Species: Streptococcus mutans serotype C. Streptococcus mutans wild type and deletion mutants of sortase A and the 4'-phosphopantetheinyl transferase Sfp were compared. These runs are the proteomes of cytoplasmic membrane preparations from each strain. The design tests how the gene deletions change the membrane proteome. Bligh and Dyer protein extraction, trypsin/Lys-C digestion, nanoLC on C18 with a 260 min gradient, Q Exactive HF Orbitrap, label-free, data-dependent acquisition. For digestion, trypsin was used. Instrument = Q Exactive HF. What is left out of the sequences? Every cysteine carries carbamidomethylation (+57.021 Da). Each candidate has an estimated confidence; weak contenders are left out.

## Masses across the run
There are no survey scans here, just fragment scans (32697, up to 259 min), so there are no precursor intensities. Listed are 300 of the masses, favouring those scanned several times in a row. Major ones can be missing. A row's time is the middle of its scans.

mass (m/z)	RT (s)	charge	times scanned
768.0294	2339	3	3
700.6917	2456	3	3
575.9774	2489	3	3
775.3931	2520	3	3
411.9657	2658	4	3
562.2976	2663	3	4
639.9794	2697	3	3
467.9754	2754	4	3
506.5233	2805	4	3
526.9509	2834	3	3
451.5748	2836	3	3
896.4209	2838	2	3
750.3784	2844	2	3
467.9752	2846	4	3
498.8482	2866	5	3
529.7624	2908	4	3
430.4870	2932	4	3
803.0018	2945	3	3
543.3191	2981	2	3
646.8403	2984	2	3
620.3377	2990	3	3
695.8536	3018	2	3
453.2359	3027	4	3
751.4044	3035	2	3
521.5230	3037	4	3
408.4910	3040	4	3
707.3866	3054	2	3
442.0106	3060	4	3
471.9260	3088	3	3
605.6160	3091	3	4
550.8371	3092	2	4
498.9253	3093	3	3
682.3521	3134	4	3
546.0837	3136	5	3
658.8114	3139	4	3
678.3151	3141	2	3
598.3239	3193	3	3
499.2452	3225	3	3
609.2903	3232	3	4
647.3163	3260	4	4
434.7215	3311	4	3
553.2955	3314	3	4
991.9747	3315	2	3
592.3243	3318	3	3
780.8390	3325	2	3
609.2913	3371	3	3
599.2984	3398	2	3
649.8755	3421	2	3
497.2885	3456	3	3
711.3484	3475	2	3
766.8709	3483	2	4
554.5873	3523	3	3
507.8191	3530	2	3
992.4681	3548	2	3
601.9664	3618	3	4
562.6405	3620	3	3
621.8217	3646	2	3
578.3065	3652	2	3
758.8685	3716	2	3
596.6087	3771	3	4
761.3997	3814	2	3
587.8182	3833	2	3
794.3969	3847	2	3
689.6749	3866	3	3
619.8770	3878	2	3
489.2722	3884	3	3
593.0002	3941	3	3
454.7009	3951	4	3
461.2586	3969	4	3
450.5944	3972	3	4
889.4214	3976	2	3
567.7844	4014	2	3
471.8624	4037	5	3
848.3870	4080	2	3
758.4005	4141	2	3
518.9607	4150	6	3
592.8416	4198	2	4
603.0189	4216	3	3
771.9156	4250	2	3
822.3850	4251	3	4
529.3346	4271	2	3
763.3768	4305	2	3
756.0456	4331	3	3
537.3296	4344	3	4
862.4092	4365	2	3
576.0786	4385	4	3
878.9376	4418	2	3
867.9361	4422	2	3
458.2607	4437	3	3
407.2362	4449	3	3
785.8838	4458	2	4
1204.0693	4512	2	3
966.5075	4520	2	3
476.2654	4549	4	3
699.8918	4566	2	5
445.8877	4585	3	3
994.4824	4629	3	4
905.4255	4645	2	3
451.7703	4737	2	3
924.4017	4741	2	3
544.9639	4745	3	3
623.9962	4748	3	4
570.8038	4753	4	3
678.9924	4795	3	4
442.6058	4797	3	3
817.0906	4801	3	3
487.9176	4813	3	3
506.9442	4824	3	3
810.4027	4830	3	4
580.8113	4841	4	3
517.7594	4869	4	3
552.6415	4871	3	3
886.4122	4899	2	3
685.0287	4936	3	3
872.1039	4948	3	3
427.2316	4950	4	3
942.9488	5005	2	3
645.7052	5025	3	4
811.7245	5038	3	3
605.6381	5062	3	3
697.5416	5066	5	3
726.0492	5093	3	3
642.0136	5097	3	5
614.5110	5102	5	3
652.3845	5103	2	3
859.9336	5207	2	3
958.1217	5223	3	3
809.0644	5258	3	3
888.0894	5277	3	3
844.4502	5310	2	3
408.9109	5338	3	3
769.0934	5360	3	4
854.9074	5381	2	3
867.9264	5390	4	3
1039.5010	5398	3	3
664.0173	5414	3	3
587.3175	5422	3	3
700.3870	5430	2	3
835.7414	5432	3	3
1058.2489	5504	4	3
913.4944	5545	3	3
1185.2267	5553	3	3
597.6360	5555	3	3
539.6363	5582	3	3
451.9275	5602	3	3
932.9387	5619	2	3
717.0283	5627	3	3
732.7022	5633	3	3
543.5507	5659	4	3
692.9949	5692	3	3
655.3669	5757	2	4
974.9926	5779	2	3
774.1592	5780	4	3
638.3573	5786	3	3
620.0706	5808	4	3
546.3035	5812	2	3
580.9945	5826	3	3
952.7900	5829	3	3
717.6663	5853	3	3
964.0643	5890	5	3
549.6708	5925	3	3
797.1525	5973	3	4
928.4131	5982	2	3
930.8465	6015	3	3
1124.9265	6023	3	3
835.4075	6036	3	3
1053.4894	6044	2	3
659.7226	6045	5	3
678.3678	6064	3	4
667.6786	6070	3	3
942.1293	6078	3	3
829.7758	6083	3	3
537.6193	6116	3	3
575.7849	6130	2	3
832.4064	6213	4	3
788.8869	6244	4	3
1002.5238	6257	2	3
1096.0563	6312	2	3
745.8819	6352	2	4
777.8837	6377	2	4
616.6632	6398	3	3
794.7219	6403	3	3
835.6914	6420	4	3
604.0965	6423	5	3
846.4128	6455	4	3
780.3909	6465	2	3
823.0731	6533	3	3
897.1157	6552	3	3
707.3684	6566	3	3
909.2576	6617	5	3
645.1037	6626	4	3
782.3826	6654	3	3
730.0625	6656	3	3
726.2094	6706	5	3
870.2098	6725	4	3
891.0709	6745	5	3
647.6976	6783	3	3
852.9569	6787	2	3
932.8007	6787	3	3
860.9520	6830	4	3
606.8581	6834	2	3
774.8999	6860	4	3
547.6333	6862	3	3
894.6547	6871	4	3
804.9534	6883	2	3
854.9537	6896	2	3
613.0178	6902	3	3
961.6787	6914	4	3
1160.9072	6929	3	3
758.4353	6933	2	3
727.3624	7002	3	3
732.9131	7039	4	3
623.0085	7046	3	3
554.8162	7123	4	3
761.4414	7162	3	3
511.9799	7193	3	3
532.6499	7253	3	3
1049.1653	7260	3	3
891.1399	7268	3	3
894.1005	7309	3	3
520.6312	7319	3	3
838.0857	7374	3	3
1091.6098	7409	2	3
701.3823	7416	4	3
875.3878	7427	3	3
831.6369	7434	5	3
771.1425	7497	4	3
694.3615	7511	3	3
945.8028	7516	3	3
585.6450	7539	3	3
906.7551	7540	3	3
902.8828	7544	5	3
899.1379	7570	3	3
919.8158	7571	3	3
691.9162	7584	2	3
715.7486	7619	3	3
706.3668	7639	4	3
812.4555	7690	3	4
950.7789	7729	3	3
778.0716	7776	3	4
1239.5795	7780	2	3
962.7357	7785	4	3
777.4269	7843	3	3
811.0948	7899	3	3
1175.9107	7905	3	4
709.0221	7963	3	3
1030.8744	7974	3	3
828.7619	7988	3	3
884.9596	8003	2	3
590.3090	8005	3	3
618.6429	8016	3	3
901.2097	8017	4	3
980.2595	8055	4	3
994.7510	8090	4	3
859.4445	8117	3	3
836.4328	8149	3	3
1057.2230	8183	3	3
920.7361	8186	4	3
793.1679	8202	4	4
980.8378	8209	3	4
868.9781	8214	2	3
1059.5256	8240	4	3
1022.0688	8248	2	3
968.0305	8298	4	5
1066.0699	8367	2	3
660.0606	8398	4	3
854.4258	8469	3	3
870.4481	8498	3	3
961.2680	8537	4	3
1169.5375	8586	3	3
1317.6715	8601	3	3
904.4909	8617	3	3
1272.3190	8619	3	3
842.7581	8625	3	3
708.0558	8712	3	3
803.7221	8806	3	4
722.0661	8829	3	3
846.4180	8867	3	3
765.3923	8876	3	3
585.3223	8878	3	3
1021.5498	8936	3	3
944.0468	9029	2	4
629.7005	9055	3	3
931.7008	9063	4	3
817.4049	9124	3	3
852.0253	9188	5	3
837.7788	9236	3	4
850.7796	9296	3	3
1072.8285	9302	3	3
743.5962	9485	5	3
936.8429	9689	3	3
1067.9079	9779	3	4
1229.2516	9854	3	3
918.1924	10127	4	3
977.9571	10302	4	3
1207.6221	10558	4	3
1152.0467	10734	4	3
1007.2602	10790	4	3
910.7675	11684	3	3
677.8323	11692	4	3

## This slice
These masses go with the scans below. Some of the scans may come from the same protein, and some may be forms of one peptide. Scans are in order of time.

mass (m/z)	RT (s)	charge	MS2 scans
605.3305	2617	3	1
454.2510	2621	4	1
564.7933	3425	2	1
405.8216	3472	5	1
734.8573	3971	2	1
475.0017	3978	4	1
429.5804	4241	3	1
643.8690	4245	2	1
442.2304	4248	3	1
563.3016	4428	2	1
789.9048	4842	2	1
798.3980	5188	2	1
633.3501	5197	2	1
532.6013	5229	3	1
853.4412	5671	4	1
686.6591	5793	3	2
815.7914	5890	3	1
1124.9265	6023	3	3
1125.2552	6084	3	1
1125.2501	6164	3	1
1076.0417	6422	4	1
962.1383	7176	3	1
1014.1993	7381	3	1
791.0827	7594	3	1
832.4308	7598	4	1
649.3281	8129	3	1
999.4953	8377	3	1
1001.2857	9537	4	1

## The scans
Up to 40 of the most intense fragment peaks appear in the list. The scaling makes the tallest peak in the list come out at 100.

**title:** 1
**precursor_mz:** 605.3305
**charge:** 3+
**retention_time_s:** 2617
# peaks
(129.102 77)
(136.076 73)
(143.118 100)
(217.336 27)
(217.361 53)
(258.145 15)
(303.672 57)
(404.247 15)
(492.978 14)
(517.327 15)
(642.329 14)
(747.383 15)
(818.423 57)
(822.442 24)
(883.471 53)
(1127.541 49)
Interpretation: GLYGRPPAAIADDIKEK
Confidence: probable, 90%
Source protein: Oxaloacetate decarboxylase subunit alpha (IGS65_003125, A0AAX1K426)
Assignments: y1-H2O at 129.10, imm(Y) at 136.08, a2 at 143.12, y2-H2O at 258.15, y3 at 404.25, y4 at 517.33, y6 at 747.38, y7 at 818.42, y15++ at 822.44, b9 at 883.47

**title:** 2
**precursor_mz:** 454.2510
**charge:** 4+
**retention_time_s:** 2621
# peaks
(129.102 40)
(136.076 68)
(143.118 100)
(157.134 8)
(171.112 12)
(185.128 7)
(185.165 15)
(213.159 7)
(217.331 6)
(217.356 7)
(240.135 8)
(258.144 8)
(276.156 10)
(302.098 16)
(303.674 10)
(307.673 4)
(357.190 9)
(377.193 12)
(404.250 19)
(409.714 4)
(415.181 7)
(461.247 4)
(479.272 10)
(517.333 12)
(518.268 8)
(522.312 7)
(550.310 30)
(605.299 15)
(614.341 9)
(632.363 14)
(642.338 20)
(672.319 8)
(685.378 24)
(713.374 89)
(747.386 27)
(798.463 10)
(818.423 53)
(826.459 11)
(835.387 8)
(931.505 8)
The same neutral mass as scan 1, at another charge and at about the same time. Recurring here: scan 1's y3, y4, y6 and y7.
Interpretation: GLYGRPPAAIADDIKEK
Confidence: confident, 99%
Source protein: Oxaloacetate decarboxylase subunit alpha (IGS65_003125, A0AAX1K426)
Assignments: y1-H2O at 129.10, imm(Y) at 136.08, a2 at 143.12, internal-AI-CO at 157.13, b2 at 171.11, internal-AI at 185.13, internal-PAA at 240.14, y2-H2O at 258.14, y2 at 276.16, internal-ADD at 302.10, internal-YGR at 377.19, y3 at 404.25, y7++ at 409.71, internal-IADD at 415.18, y4 at 517.33, y5 at 632.36, y6 at 747.39, y7 at 818.42, y8 at 931.51
Further peaks fit a co-eluting peptide: LVVTITESGNTAR, charge 3, m/z 454.25; its peaks: b2 at 213.16, y4 at 461.25, y5 at 518.27, y6 at 605.30, y8 at 835.39

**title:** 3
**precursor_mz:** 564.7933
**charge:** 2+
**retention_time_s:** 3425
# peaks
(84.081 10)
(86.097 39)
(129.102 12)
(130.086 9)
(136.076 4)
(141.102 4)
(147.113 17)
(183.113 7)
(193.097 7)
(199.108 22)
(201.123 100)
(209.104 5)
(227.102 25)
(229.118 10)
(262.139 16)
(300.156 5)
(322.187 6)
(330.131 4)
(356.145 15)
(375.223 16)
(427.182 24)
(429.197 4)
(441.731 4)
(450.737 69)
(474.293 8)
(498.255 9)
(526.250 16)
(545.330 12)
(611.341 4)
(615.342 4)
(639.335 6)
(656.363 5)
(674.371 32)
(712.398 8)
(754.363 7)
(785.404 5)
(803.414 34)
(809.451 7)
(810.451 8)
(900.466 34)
Interpretation: DLPEEAVLDK
Confidence: confident, 99%
Source protein: ATP synthase subunit alpha (atpA, P95787)
Assignments: imm(K-NH3) at 84.08, imm(L/I) at 86.10, y1-H2O at 129.10, y1-NH3 at 130.09, y1 at 147.11, internal-PE-CO at 199.11, a2 at 201.12, internal-PE at 227.10, b2 at 229.12, y2 at 262.14, internal-EAV at 300.16, internal-EEA at 330.13, internal-PEE at 356.15, y3 at 375.22, internal-PEEA at 427.18, internal-EEAV at 429.20, y8-H2O++ at 441.73, y8++ at 450.74, y4 at 474.29, internal-PEEAV at 526.25, y5 at 545.33, internal-PEEAVL at 639.34, y6-H2O at 656.36, y6 at 674.37, b7 at 754.36, y7-H2O at 785.40, y7 at 803.41, y8 at 900.47

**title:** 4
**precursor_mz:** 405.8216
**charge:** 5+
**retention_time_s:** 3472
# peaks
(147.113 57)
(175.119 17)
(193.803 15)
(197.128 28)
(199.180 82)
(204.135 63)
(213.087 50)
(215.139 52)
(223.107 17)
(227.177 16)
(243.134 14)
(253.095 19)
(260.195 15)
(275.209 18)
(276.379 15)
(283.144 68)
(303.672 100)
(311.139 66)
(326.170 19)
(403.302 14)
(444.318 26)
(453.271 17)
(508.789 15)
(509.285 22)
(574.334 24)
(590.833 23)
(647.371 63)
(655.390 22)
Interpretation: YFPDLEIIELHHDKKK
Confidence: probable, 90%
Source protein: 4-hydroxy-tetrahydrodipicolinate reductase (dapB, Q8DUL9)
Assignments: y1 at 147.11, y2 at 275.21, a2 at 283.14, b2 at 311.14, internal-PDL at 326.17, y3 at 403.30, y7++ at 453.27, y8-H2O++ at 508.79, y8-NH3++ at 509.29, y9++ at 574.33, y5 at 655.39

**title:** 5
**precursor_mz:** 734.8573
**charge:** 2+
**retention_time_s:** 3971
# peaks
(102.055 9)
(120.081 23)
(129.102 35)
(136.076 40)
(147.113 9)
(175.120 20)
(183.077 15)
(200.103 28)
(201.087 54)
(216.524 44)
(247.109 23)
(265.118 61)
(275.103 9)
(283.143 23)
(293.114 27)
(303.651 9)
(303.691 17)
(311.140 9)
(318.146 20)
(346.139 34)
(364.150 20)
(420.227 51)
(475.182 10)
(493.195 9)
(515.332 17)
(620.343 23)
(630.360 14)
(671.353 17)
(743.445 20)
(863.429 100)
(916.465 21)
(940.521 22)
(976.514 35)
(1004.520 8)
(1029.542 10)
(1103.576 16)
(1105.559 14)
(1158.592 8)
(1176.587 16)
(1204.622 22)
Interpretation: EYAEIGADSICIK
Confidence: probable, 90%
Source protein: Oxaloacetate decarboxylase subunit alpha (IGS65_003125, A0AAX1K426)
Assignments: a1 at 102.06, y1-H2O at 129.10, imm(Y) at 136.08, y1 at 147.11, internal-AE-H2O at 183.08, internal-AE at 201.09, a2 at 265.12, b2-H2O at 275.10, b2 at 293.11, b3-H2O at 346.14, b3 at 364.15, y3 at 420.23, b4-H2O at 475.18, b4 at 493.20, y5 at 620.34, y8 at 863.43, y9 at 976.51, y10 at 1105.56, y11-H2O at 1158.59, y11 at 1176.59
Further peaks fit a co-eluting peptide: AQTYNM(ox)LDNILR, charge 2, m/z 734.37; its peaks: y1 at 175.12, b2 at 200.10, y4 at 515.33, y5 at 630.36, y6 at 743.45, y8 at 1004.52

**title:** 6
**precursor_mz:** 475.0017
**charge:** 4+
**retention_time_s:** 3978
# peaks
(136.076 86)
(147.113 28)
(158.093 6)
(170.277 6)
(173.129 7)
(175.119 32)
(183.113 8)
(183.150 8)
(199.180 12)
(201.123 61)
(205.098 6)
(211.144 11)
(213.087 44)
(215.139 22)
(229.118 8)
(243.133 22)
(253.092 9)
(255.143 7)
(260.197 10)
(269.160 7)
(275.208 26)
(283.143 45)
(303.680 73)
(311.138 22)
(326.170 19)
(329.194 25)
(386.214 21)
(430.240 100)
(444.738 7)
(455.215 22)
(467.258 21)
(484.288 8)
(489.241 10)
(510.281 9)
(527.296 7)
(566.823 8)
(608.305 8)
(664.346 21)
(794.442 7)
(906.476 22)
Relative to scan 4, the neutral mass is about 128.09 Da lighter. The peaks in common include scan 4's b2, y1 and y2. Shifted by that mass, divided by the ion's charge: scan 4's y5 to 527.30 (y4 here), y9++ to 510.28 (y8++ here).
Interpretation: YFPDLEIIELHHDKK
Confidence: confident, 99%
Source protein: 4-hydroxy-tetrahydrodipicolinate reductase (dapB, Q8DUL9)
Assignments: imm(Y) at 136.08, y1 at 147.11, y4-H2O++ at 255.14, y2 at 275.21, a2 at 283.14, b2 at 311.14, internal-PDL at 326.17, y7-H2O++ at 444.74, internal-PDLE at 455.22, y8++ at 510.28, y4 at 527.30, y9++ at 566.82, y5 at 664.35, y7 at 906.48

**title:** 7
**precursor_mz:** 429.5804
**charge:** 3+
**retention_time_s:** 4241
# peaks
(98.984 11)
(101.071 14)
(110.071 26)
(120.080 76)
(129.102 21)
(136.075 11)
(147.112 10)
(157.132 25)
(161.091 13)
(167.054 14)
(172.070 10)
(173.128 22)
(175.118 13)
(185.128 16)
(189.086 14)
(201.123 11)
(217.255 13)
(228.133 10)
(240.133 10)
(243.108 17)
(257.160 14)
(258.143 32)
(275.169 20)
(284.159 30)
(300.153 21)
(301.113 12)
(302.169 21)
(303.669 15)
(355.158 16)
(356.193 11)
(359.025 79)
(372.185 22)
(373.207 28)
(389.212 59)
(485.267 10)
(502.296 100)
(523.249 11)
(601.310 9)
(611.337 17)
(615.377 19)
Interpretation: TSIAIDAIINQK
Confidence: confident, 99%
Source protein: ATP synthase subunit alpha (atpA, P95787)
Assignments: imm(Q) at 101.07, y1-H2O at 129.10, y1 at 147.11, internal-IA-CO at 157.13, a2 at 161.09, internal-SI-CO at 173.13, internal-IA at 185.13, b2 at 189.09, internal-SI at 201.12, internal-IN at 228.13, internal-NQ at 243.11, y2-H2O at 257.16, y2-NH3 at 258.14, y2 at 275.17, b3-H2O at 284.16, internal-AID at 300.15, b3 at 302.17, internal-INQ at 356.19, y3-NH3 at 372.19, b4 at 373.21, y3 at 389.21, y4-NH3 at 485.27, y4 at 502.30, b6 at 601.31, y5 at 615.38

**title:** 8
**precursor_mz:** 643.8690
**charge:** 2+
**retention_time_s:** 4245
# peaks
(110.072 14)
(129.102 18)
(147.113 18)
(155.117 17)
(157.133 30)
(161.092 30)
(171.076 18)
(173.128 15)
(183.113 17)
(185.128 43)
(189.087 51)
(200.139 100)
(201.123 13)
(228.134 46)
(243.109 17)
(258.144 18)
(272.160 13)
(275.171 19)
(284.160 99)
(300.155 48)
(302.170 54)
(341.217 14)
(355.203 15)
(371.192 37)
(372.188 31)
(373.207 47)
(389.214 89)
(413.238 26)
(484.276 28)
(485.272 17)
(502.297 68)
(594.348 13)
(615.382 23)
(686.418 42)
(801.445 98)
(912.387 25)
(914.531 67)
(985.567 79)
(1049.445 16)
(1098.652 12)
Same neutral mass as scan 7, in a different charge state and at about the same time. The peaks in common include that scan's b2, b3, b4, y1, y2, y3, y4 and y5.
Interpretation: TSIAIDAIINQK
Confidence: confident, 99%
Source protein: ATP synthase subunit alpha (atpA, P95787)
Assignments: y1-H2O at 129.10, y1 at 147.11, internal-IA-CO at 157.13, a2 at 161.09, b2-H2O at 171.08, internal-SI-CO at 173.13, internal-SI-H2O at 183.11, internal-IA at 185.13, b2 at 189.09, internal-IN-CO at 200.14, internal-SI at 201.12, internal-IN at 228.13, internal-NQ at 243.11, y2-NH3 at 258.14, internal-SIA at 272.16, y2 at 275.17, b3-H2O at 284.16, internal-AID at 300.16, b3 at 302.17, internal-IIN at 341.22, internal-AIDA at 371.19, y3-NH3 at 372.19, b4 at 373.21, y3 at 389.21, internal-IAID at 413.24, y9-H2O++ at 484.28, y4-NH3 at 485.27, y4 at 502.30, y5 at 615.38, y6 at 686.42, y7 at 801.45, y8 at 914.53, y9 at 985.57, y10 at 1098.65

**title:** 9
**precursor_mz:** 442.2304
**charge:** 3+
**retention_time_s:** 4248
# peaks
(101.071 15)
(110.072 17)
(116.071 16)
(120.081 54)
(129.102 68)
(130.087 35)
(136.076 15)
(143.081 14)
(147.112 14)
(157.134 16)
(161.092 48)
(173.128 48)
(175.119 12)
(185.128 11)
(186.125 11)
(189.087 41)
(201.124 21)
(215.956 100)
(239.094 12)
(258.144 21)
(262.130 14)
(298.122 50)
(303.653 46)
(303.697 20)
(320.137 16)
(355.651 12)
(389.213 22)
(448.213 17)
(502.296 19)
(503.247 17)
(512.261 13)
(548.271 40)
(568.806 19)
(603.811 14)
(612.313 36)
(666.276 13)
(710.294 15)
Relative to scan 8, this peptide measures about 37.95 Da heavier. The peaks in common include scan 8's b2, y1, y3 and y4.
Interpretation: TSIAIDAIINQK with a calcium ion in place of two protons (+37.947 Da) (unlocalised)
Confidence: probable, 90%
Source protein: ATP synthase subunit alpha (atpA, P95787)
Assignments: imm(Q) at 101.07, y1-H2O at 129.10, y1-NH3 at 130.09, y1 at 147.11, a2 at 161.09, b2 at 189.09, y2-NH3 at 258.14, y3 at 389.21, y4 at 502.30, y9-H2O++ at 503.25, y9++ at 512.26, y10++ at 568.81, y11-NH3++ at 603.81, y11++ at 612.31, b7 at 710.29

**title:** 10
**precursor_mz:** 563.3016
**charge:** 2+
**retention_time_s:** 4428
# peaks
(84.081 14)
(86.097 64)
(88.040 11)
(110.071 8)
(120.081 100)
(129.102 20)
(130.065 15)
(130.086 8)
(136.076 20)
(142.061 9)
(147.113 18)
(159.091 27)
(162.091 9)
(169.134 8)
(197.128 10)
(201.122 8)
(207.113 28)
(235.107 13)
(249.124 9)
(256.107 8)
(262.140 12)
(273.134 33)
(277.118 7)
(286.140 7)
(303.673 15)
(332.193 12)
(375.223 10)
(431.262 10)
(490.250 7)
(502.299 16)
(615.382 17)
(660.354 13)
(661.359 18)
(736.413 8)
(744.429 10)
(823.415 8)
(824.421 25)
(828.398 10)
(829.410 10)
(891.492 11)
Interpretation: FSFELAVNAK
Confidence: confident, 99%
Source protein: a variant or close relative of Polyketide cyclase (SMU_440, Q8DVN6)
Assignments: imm(K-NH3) at 84.08, imm(L/I) at 86.10, imm(F) at 120.08, y1-H2O at 129.10, y1-NH3 at 130.09, y1 at 147.11, y2-NH3 at 201.12, a2 at 207.11, b2 at 235.11, internal-FE-CO at 249.12, internal-FE at 277.12, y3 at 332.19, y4 at 431.26, y5 at 502.30, y6 at 615.38, y7 at 744.43, y8 at 891.49
Further peaks fit a co-eluting peptide: NWYGIDLDK, charge 2, m/z 562.27; its peaks: y2 at 262.14, y3 at 375.22, y4 at 490.25, y6 at 660.35, y7 at 823.42

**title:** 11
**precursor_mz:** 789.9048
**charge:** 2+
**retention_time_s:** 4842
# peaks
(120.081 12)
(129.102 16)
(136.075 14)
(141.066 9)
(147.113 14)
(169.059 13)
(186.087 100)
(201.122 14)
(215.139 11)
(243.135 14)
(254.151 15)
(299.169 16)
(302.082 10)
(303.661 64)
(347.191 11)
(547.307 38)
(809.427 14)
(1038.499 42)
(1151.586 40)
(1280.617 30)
Interpretation: ANIELNDYVSLAEK
Confidence: confident, 99%
Source protein: histidine kinase (IGS65_008815, A0AAX1K2K1)
Assignments: y1-H2O at 129.10, imm(Y) at 136.08, y1 at 147.11, b2-NH3 at 169.06, b2 at 186.09, internal-SL at 201.12, internal-IE-CO at 215.14, internal-IE at 243.14, b3 at 299.17, y3 at 347.19, y5 at 547.31, y7 at 809.43, y9 at 1038.50, y10 at 1151.59, y11 at 1280.62

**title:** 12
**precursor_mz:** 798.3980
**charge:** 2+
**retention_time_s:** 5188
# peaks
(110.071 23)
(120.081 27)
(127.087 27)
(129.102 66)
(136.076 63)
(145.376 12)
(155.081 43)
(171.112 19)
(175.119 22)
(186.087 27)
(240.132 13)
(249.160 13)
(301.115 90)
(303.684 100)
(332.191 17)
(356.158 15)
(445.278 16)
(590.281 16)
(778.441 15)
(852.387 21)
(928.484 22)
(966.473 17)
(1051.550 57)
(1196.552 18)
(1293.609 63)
Interpretation: GQDMICIYVAIGQK
Confidence: probable, 90%
Source protein: ATP synthase subunit alpha (atpA, P95787)
Assignments: y1-H2O at 129.10, imm(Y) at 136.08, b2 at 186.09, b3 at 301.12, y3 at 332.19, y4 at 445.28, y7 at 778.44, y9 at 1051.55

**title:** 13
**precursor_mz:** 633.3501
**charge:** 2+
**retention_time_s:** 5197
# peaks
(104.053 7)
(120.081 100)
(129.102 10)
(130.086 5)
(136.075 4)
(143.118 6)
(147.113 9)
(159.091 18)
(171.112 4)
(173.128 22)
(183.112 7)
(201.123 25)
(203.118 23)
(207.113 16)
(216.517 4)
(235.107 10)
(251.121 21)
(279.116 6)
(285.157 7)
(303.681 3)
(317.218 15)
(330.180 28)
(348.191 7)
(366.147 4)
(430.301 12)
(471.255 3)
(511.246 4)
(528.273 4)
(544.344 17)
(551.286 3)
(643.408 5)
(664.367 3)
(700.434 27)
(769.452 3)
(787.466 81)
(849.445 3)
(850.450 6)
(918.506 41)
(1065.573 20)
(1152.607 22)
Interpretation: ISFMSGVNLGIK
Confidence: confident, 99%
Source protein: 4-hydroxy-tetrahydrodipicolinate reductase (dapB, Q8DUL9)
Assignments: imm(M) at 104.05, imm(F) at 120.08, y1-H2O at 129.10, y1-NH3 at 130.09, internal-LG-CO at 143.12, y1 at 147.11, internal-LG at 171.11, a2 at 173.13, b2-H2O at 183.11, b2 at 201.12, internal-SF-CO at 207.11, internal-SF at 235.11, internal-FM-CO at 251.12, internal-FM at 279.12, internal-NLG at 285.16, y3 at 317.22, b3-H2O at 330.18, b3 at 348.19, internal-SFM at 366.15, y4 at 430.30, y5 at 544.34, y6 at 643.41, y7 at 700.43, y8-H2O at 769.45, y8 at 787.47, y9 at 918.51, y10 at 1065.57, y11 at 1152.61

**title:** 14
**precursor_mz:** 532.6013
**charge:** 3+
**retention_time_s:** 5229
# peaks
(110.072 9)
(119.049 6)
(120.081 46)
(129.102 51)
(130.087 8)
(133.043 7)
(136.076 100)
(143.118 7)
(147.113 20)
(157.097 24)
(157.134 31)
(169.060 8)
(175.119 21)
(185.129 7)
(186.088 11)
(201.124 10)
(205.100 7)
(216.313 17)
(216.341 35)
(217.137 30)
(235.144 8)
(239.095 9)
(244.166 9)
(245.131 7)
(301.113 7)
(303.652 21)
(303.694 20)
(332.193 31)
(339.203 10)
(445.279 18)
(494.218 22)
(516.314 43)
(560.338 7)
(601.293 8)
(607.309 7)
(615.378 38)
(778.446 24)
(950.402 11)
Same neutral mass as scan 12, at another charge. The peaks in common include scan 12's b2, b3, y3, y4 and y7.
Interpretation: GQDMICIYVAIGQK
Confidence: confident, 99%
Source protein: ATP synthase subunit alpha (atpA, P95787)
Assignments: y1-H2O at 129.10, y1-NH3 at 130.09, imm(C(cam)) at 133.04, imm(Y) at 136.08, y1 at 147.11, internal-AI-CO at 157.13, b2-NH3 at 169.06, internal-AI at 185.13, b2 at 186.09, internal-MI-CO at 217.14, internal-MI at 245.13, b3 at 301.11, y3 at 332.19, y4 at 445.28, y5 at 516.31, y6 at 615.38, y7 at 778.45

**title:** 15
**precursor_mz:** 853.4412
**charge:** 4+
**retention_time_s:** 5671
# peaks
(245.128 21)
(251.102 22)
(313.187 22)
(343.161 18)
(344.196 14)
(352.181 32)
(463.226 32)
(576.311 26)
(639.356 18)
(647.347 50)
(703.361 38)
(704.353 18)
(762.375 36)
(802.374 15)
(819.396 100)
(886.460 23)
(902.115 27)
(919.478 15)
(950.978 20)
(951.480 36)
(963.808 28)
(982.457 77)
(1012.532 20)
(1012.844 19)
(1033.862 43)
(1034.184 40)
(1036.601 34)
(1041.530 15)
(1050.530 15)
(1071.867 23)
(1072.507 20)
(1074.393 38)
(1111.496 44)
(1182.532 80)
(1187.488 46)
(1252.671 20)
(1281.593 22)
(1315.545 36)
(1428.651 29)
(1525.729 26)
Interpretation: VVNPLGQPVDGLGEIETTATRPVEAAAPGVM(ox)QR, carrying a sodium ion in place of a proton (+21.982 Da) at an undetermined site
Confidence: possible, 40%
Also possible: anything else [possible, 60%]
Source protein: ATP synthase subunit alpha (atpA, P95787), if the peptide is right
Assignments: b3 at 313.19, y6++ at 352.18, y6-CH4SO at 639.36, y6 at 703.36, y17++ at 886.46, y18++ at 950.98, y18++ 13C at 951.48, b10 at 1041.53

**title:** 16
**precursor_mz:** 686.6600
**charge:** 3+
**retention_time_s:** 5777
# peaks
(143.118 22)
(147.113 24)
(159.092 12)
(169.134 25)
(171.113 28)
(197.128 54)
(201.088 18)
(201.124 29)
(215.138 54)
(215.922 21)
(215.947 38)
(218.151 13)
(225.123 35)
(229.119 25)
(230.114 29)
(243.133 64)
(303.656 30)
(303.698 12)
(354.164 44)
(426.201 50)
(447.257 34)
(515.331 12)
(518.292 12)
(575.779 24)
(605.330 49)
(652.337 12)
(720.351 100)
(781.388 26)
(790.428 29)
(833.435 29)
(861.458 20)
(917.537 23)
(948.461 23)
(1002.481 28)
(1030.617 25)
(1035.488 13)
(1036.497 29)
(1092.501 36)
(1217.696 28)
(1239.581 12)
Interpretation: ELEAFTQFGSDLDSATQAK
Confidence: confident, 99%
Source protein: ATP synthase subunit alpha (atpA, P95787)
Assignments: y1 at 147.11, internal-EA at 201.09, y2-NH3 at 201.12, a2 at 215.14, y2 at 218.15, b2-H2O at 225.12, internal-DL at 229.12, internal-TQ at 230.11, b2 at 243.13, b3-H2O at 354.16, y4 at 447.26, y5 at 518.29, y6 at 605.33, y7 at 720.35, y8 at 833.44, y9 at 948.46, y10 at 1035.49, y12 at 1239.58
Further peaks fit a co-eluting peptide: SKDHAIEPSANLVPVNDPTLLWINSGVATLKK, charge 5, m/z 686.38; its peaks: b6 at 652.34, b7 at 781.39, y9 at 917.54, y10 at 1030.62

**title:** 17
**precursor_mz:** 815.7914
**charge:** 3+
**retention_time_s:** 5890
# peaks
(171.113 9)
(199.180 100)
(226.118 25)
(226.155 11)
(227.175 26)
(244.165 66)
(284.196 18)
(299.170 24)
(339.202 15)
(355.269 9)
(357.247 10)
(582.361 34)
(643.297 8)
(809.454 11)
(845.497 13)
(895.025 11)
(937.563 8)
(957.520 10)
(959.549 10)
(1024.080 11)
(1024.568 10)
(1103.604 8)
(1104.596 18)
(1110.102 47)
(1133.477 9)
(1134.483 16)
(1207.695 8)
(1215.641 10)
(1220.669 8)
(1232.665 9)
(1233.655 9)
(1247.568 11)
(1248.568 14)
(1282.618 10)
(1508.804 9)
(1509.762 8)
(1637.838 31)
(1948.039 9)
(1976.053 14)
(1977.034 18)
Interpretation: IIGDEEVITVRPADLIEPQLPK
Confidence: confident, 99%
Source protein: Oxaloacetate decarboxylase subunit alpha (IGS65_003125, A0AAX1K426)
Assignments: internal-IG at 171.11, a2 at 199.18, internal-PQ at 226.12, y2-H2O at 226.16, b2 at 227.18, y2 at 244.17, b3 at 284.20, internal-PQL at 339.20, y3 at 357.25, y5 at 582.36, y15++ at 845.50, y16++ at 895.03, y8 at 937.56, y17++ at 959.55, y18++ at 1024.08, y20++ at 1110.10, y11 at 1220.67, b14 at 1508.80

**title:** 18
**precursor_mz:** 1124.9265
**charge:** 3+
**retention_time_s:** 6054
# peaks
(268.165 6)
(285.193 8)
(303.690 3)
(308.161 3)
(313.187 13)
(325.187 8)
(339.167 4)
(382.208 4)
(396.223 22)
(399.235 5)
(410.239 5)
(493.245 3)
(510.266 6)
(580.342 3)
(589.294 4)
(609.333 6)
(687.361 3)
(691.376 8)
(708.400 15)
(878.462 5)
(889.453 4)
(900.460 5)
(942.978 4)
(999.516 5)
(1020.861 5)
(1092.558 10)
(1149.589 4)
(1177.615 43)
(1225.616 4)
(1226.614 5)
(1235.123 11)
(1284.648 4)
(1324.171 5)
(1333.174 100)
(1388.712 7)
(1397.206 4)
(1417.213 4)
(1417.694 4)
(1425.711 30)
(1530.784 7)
Interpretation: VVNPLGQPVDGLGEIETTATRPVEAAAPGVMQR
Confidence: confident, 99%
Source protein: ATP synthase subunit alpha (atpA, P95787)
Assignments: internal-PLG at 268.17, a3 at 285.19, b3 at 313.19, internal-NPL at 325.19, internal-NPLG at 382.21, internal-PLGQ at 396.22, b4 at 410.24, b6 at 580.34, y6 at 687.36, y13++ at 691.38, b7 at 708.40, y17++ at 878.46, y9 at 900.46, y18++ at 942.98, y19++ at 999.52, y30+++ at 1020.86, y21++ at 1092.56, y23++ at 1177.62, y12 at 1225.62, y24-NH3++ at 1226.61, y24++ at 1235.12, y25++ at 1284.65, y26-H2O++ at 1324.17, y26++ at 1333.17, y27-NH3++ at 1388.71, y27++ at 1397.21, y28-NH3++ at 1417.21, y28++ at 1425.71, y30++ at 1530.78

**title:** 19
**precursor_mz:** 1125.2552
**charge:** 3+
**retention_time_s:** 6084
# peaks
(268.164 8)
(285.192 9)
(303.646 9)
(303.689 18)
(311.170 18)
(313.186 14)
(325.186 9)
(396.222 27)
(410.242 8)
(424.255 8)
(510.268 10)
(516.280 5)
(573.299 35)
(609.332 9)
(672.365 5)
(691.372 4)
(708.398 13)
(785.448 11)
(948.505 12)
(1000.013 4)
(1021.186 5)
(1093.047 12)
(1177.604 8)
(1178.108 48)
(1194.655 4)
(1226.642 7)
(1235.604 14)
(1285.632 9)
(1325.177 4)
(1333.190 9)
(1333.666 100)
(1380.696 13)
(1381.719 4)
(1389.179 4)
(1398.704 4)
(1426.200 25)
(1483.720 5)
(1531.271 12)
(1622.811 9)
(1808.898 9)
Compared with scan 18, the neutral mass is about 0.99 Da heavier. Recurring here: scan 18's b3, b4 and b7. Shifted by that mass, divided by the ion's charge: scan 18's y19++ to 1000.01, y21++ to 1093.05, y23++ to 1178.11, y24++ to 1235.60, y26++ to 1333.67.
Interpretation: VVNPLGQPVDGLGEIETTATRPVEAAAPGVMQ(deam)R
Confidence: likely, 65%
Also possible: anything else [unlikely, 35%]
Source protein: ATP synthase subunit alpha (atpA, P95787), if the peptide is right
Assignments: internal-PLG at 268.16, a3 at 285.19, internal-VNP at 311.17, b3 at 313.19, internal-NPL at 325.19, internal-PLGQ at 396.22, b4 at 410.24, internal-VNPL at 424.26, b7-NH3 at 691.37, b7 at 708.40, y19++ at 1000.01, y30+++ at 1021.19, y21++ at 1093.05, y23++ at 1178.11, y12 at 1226.64, y24++ at 1235.60, y26-NH3++ at 1325.18, y26++ at 1333.67, y27-NH3++ at 1389.18, y28++ at 1426.20, y30++ at 1531.27

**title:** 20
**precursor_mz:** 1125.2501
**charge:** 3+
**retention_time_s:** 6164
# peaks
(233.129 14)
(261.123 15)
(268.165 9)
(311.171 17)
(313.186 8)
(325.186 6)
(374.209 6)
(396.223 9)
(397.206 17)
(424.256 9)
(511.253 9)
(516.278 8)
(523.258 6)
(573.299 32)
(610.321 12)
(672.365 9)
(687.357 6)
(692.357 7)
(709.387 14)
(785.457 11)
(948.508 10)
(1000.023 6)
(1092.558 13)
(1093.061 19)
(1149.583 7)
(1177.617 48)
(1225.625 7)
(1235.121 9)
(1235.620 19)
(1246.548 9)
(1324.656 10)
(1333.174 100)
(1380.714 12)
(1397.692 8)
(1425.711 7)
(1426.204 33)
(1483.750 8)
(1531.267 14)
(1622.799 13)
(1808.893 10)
Compared with scan 18, the neutral mass is about 0.97 Da heavier. The peaks in common include that scan's b3, y6, y12, y21++, y23++, y24++ and y26++. Moved by the same mass, divided by the ion's charge: scan 18's b7 to 709.39, y27++ to 1397.69, y28++ to 1426.20, y30++ to 1531.27.
Interpretation: VVNPLGQ(deam)PVDGLGEIETTATRPVEAAAPGVMQR
Confidence: probable, 90%
Source protein: ATP synthase subunit alpha (atpA, P95787)
Assignments: internal-PLG at 268.17, internal-VNP at 311.17, b3 at 313.19, internal-NPL at 325.19, internal-PLGQ(deam) at 397.21, internal-VNPL at 424.26, y6 at 687.36, b7-NH3 at 692.36, b7 at 709.39, y21++ at 1092.56, y21++ 13C at 1093.06, y23++ at 1177.62, y12 at 1225.63, y24++ at 1235.12, y24++ 13C at 1235.62, y26-NH3++ at 1324.66, y26++ at 1333.17, y27++ at 1397.69, y28++ at 1426.20, y30++ at 1531.27

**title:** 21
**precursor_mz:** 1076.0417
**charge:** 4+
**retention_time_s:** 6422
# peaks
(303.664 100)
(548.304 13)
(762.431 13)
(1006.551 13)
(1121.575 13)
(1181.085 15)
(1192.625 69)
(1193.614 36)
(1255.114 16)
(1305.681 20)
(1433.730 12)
Interpretation: VAYENTHFALENGFRPVVGTTGFTQEQIADLMTLSADKK isolated at M+2
Confidence: possible, 40%
Also possible: VAYENTHFALEN(deam)GFRPVVGTTGFTQEQIADLMTLSADKK isolated at M+1 [unlikely, 15%]; anything else [possible, 45%]
Source protein: 4-hydroxy-tetrahydrodipicolinate reductase (dapB, Q8DUL9), if the peptide is right
Assignments (top candidate): y5 at 548.30, y7 at 762.43, y9 at 1006.55, y10 at 1121.58, b22++ at 1181.09, y11 at 1192.63

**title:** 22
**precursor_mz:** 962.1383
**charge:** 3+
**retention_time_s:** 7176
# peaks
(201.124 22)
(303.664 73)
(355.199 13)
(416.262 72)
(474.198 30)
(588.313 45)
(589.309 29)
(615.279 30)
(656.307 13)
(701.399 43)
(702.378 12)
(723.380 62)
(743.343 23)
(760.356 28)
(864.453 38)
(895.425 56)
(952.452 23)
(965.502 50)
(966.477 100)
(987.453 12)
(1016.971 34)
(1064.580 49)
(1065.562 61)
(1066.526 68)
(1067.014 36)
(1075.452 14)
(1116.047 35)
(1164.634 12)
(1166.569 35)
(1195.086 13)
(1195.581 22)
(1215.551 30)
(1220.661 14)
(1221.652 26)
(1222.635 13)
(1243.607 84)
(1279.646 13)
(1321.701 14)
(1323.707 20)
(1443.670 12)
Interpretation: QIENFQPN(deam)FDVTETGVVTYIGDGIAR
Confidence: unlikely, 20%
Also possible: QIEN(deam)FQPNFDVTETGVVTYIGDGIAR [unlikely, 10%]; anything else [likely, 70%]
Source protein: ATP synthase subunit alpha (atpA, P95787), if the peptide is right
Assignments (top candidate): y4 at 416.26, y6 at 588.31, b5-NH3 at 615.28, y7 at 701.40, b6-NH3 at 743.34, b6 at 760.36, y8 at 864.45, y9 at 965.50, y10 at 1064.58, y12 at 1220.66, y13 at 1321.70

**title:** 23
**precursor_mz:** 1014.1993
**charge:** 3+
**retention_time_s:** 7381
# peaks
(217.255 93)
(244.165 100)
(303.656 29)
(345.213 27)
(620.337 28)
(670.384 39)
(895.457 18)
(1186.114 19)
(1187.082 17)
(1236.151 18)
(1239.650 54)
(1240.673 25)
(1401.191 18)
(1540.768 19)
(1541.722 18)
Interpretation: KIEEAVYQLLEALGEDPNREGLLDTPK
Confidence: possible, 60%
Also possible: anything else [possible, 40%]
Source protein: GTP cyclohydrolase 1 (folE, Q8DUG2), if the peptide is right
Assignments: y2 at 244.17, y3 at 345.21, y11++ at 620.34, b6 at 670.38, y21++ at 1186.11, y11 at 1239.65, y14 at 1540.77

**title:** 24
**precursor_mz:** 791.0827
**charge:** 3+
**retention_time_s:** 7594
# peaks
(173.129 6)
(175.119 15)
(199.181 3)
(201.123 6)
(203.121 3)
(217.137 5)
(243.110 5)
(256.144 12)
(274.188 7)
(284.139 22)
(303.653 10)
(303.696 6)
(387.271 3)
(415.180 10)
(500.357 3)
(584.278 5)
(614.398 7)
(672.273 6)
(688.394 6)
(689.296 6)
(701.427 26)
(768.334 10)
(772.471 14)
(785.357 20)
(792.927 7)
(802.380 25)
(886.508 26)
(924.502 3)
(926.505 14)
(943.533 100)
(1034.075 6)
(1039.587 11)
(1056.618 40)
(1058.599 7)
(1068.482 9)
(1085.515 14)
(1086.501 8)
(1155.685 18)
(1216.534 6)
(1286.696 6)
Interpretation: FANQNNLPWMVLGNASNLIVR
Confidence: confident, 99%
Source protein: UDP-N-acetylenolpyruvoylglucosamine reductase (murB, Q8DUF8)
Assignments: y1 at 175.12, internal-NQ at 243.11, internal-PW-CO at 256.14, y2 at 274.19, internal-PW at 284.14, y3 at 387.27, internal-PWM at 415.18, y4 at 500.36, y5 at 614.40, b6-NH3 at 672.27, b6 at 689.30, y6 at 701.43, y7 at 772.47, b7-NH3 at 785.36, b7 at 802.38, y8 at 886.51, y9-NH3 at 926.51, y9 at 943.53, y10-NH3 at 1039.59, y10 at 1056.62, b9-NH3 at 1068.48, b9 at 1085.52, y11 at 1155.69

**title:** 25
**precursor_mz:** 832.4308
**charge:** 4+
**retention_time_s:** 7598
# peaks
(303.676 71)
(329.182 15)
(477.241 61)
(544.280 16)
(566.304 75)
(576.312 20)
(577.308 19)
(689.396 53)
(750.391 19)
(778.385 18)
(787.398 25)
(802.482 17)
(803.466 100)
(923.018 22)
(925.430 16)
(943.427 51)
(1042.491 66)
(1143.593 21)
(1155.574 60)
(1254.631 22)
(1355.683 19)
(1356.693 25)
Interpretation: EIHDTLGHALTGISAGIDAVTVLVDFDPNHAK
Confidence: probable, 90%
Source protein: histidine kinase (IGS65_008815, A0AAX1K2K1)
Assignments: internal-GISA at 329.18, b10++ at 544.28, y5 at 566.30, b16-H2O++ at 778.39, b16++ at 787.40, y8-H2O at 925.43, y8 at 943.43, y9 at 1042.49, y10 at 1155.57, y11 at 1254.63, y12 at 1355.68, y12 13C at 1356.69

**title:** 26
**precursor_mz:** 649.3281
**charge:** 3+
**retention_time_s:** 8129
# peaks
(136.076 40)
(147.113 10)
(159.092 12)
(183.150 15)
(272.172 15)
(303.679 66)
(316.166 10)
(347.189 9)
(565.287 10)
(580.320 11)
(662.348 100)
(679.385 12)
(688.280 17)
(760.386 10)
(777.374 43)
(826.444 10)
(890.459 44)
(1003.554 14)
Interpretation: NDSELELAALLDPFAAEK
Confidence: probable, 90%
Source protein: 4-hydroxy-tetrahydrodipicolinate reductase (dapB, Q8DUL9)
Assignments: y1 at 147.11, internal-PFA at 316.17, y3 at 347.19, y6 at 662.35, b6 at 688.28, y7 at 777.37, y8 at 890.46, y9 at 1003.55

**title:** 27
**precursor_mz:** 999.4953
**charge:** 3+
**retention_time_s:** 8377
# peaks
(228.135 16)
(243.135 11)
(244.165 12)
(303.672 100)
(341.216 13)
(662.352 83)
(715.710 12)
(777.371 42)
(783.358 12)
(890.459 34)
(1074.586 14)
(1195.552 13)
Interpretation: M(ox)GSTAVDMIKNDSELELAALLDPFAAEK isolated at M+1
Confidence: unlikely, 30%
Also possible: MGSTAVDM(ox)IKNDSELELAALLDPFAAEK isolated at M+1 [unlikely, 30%]; anything else [possible, 40%]
Source protein: 4-hydroxy-tetrahydrodipicolinate reductase (dapB, Q8DUL9), if the peptide is right
Assignments (top candidate): internal-EL at 243.14, y6 at 662.35, y7 at 777.37, y8 at 890.46, y10 at 1074.59

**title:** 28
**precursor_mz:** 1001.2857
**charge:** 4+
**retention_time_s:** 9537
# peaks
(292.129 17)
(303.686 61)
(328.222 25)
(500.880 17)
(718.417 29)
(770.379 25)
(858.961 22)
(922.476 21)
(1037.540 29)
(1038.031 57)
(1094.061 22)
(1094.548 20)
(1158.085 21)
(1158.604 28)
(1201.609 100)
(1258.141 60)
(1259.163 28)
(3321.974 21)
Interpretation: TLIYQVPGGMLSNLLSQLTEQGLANRYEEVLAEVPR
Confidence: possible, 60%
Also possible: anything else [possible, 40%]
Source protein: Oxaloacetate decarboxylase subunit alpha (IGS65_003125, A0AAX1K426), if the peptide is right
Assignments: internal-YQ at 292.13, b3 at 328.22, b6 at 718.42, y16++ at 922.48, y18++ at 1037.54, y19++ at 1094.06, y20++ at 1158.09, y21++ at 1201.61, y22++ at 1258.14

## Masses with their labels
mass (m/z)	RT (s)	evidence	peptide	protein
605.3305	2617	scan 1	GLYGRPPAAIADDIKEK	Oxaloacetate decarboxylase subunit alpha (A0AAX1K426)
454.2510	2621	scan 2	GLYGRPPAAIADDIKEK	Oxaloacetate decarboxylase subunit alpha (A0AAX1K426)
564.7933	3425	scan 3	DLPEEAVLDK	atpA
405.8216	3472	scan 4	YFPDLEIIELHHDKKK	dapB
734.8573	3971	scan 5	EYAEIGADSICIK	Oxaloacetate decarboxylase subunit alpha (A0AAX1K426)
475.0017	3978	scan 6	YFPDLEIIELHHDKK	dapB
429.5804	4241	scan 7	TSIAIDAIINQK	atpA
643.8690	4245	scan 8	TSIAIDAIINQK	atpA
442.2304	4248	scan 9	TSIAIDAIINQK plus a calcium ion in place of two protons (+37.947 Da), site not determined	atpA
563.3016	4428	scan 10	FSFELAVNAK	a variant or close relative of Polyketide cyclase (Q8DVN6)
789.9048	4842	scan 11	ANIELNDYVSLAEK	histidine kinase (A0AAX1K2K1)
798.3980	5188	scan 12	GQDMICIYVAIGQK	atpA
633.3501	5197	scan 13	ISFMSGVNLGIK	dapB
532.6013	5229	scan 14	GQDMICIYVAIGQK	atpA
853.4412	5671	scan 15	VVNPLGQPVDGLGEIETTATRPVEAAAPGVM(ox)QR with a sodium ion in place of a proton (+21.982 Da) (unlocalised) (only a guess)	atpA, if the peptide is right
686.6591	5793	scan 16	ELEAFTQFGSDLDSATQAK	atpA
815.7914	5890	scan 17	IIGDEEVITVRPADLIEPQLPK	Oxaloacetate decarboxylase subunit alpha (A0AAX1K426)
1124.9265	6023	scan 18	VVNPLGQPVDGLGEIETTATRPVEAAAPGVMQR	atpA
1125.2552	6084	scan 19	VVNPLGQPVDGLGEIETTATRPVEAAAPGVMQ(deam)R (uncertain)	atpA, if the peptide is right
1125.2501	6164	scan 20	VVNPLGQ(deam)PVDGLGEIETTATRPVEAAAPGVMQR	atpA
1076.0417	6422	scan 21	VAYENTHFALENGFRPVVGTTGFTQEQIADLMTLSADKK isolated at M+2 (only a guess)	dapB, if the peptide is right
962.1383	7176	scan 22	QIENFQPN(deam)FDVTETGVVTYIGDGIAR (only a guess)	atpA, if the peptide is right
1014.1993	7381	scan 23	KIEEAVYQLLEALGEDPNREGLLDTPK (uncertain)	folE, if the peptide is right
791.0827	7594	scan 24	FANQNNLPWMVLGNASNLIVR	murB
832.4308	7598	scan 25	EIHDTLGHALTGISAGIDAVTVLVDFDPNHAK	histidine kinase (A0AAX1K2K1)
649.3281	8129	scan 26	NDSELELAALLDPFAAEK	dapB
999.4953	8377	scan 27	M(ox)GSTAVDMIKNDSELELAALLDPFAAEK isolated at M+1 (only a guess)	dapB, if the peptide is right
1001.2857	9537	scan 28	TLIYQVPGGMLSNLLSQLTEQGLANRYEEVLAEVPR (uncertain)	Oxaloacetate decarboxylase subunit alpha (A0AAX1K426), if the peptide is right

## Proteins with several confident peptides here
- Scans 1, 2, 5 and 17: 3 peptides of Oxaloacetate decarboxylase subunit alpha (IGS65_003125, A0AAX1K426). These scans cover residues 162-174 and 374-412 of its 463 residues. Scan 28 may belong here too.
- Scans 3, 7, 8, 9, 12, 14, 16, 18 and 20: 5 peptides of ATP synthase subunit alpha (atpA, P95787). These scans cover residues 107-139, 176-201, 391-409 and 480-489 of its 501 residues. Scans 15, 19 and 22 may belong here too.
- Scans 4, 6, 13 and 26: 4 peptides of 4-hydroxy-tetrahydrodipicolinate reductase (dapB, Q8DUL9). These scans cover residues 24-41, 135-150 and 228-239 of its 255 residues. Scans 21 and 27 may belong here too.
- Scans 11 and 25: 2 peptides of histidine kinase (IGS65_008815, A0AAX1K2K1). These scans cover residues 226-239 and 252-283 of its 440 residues.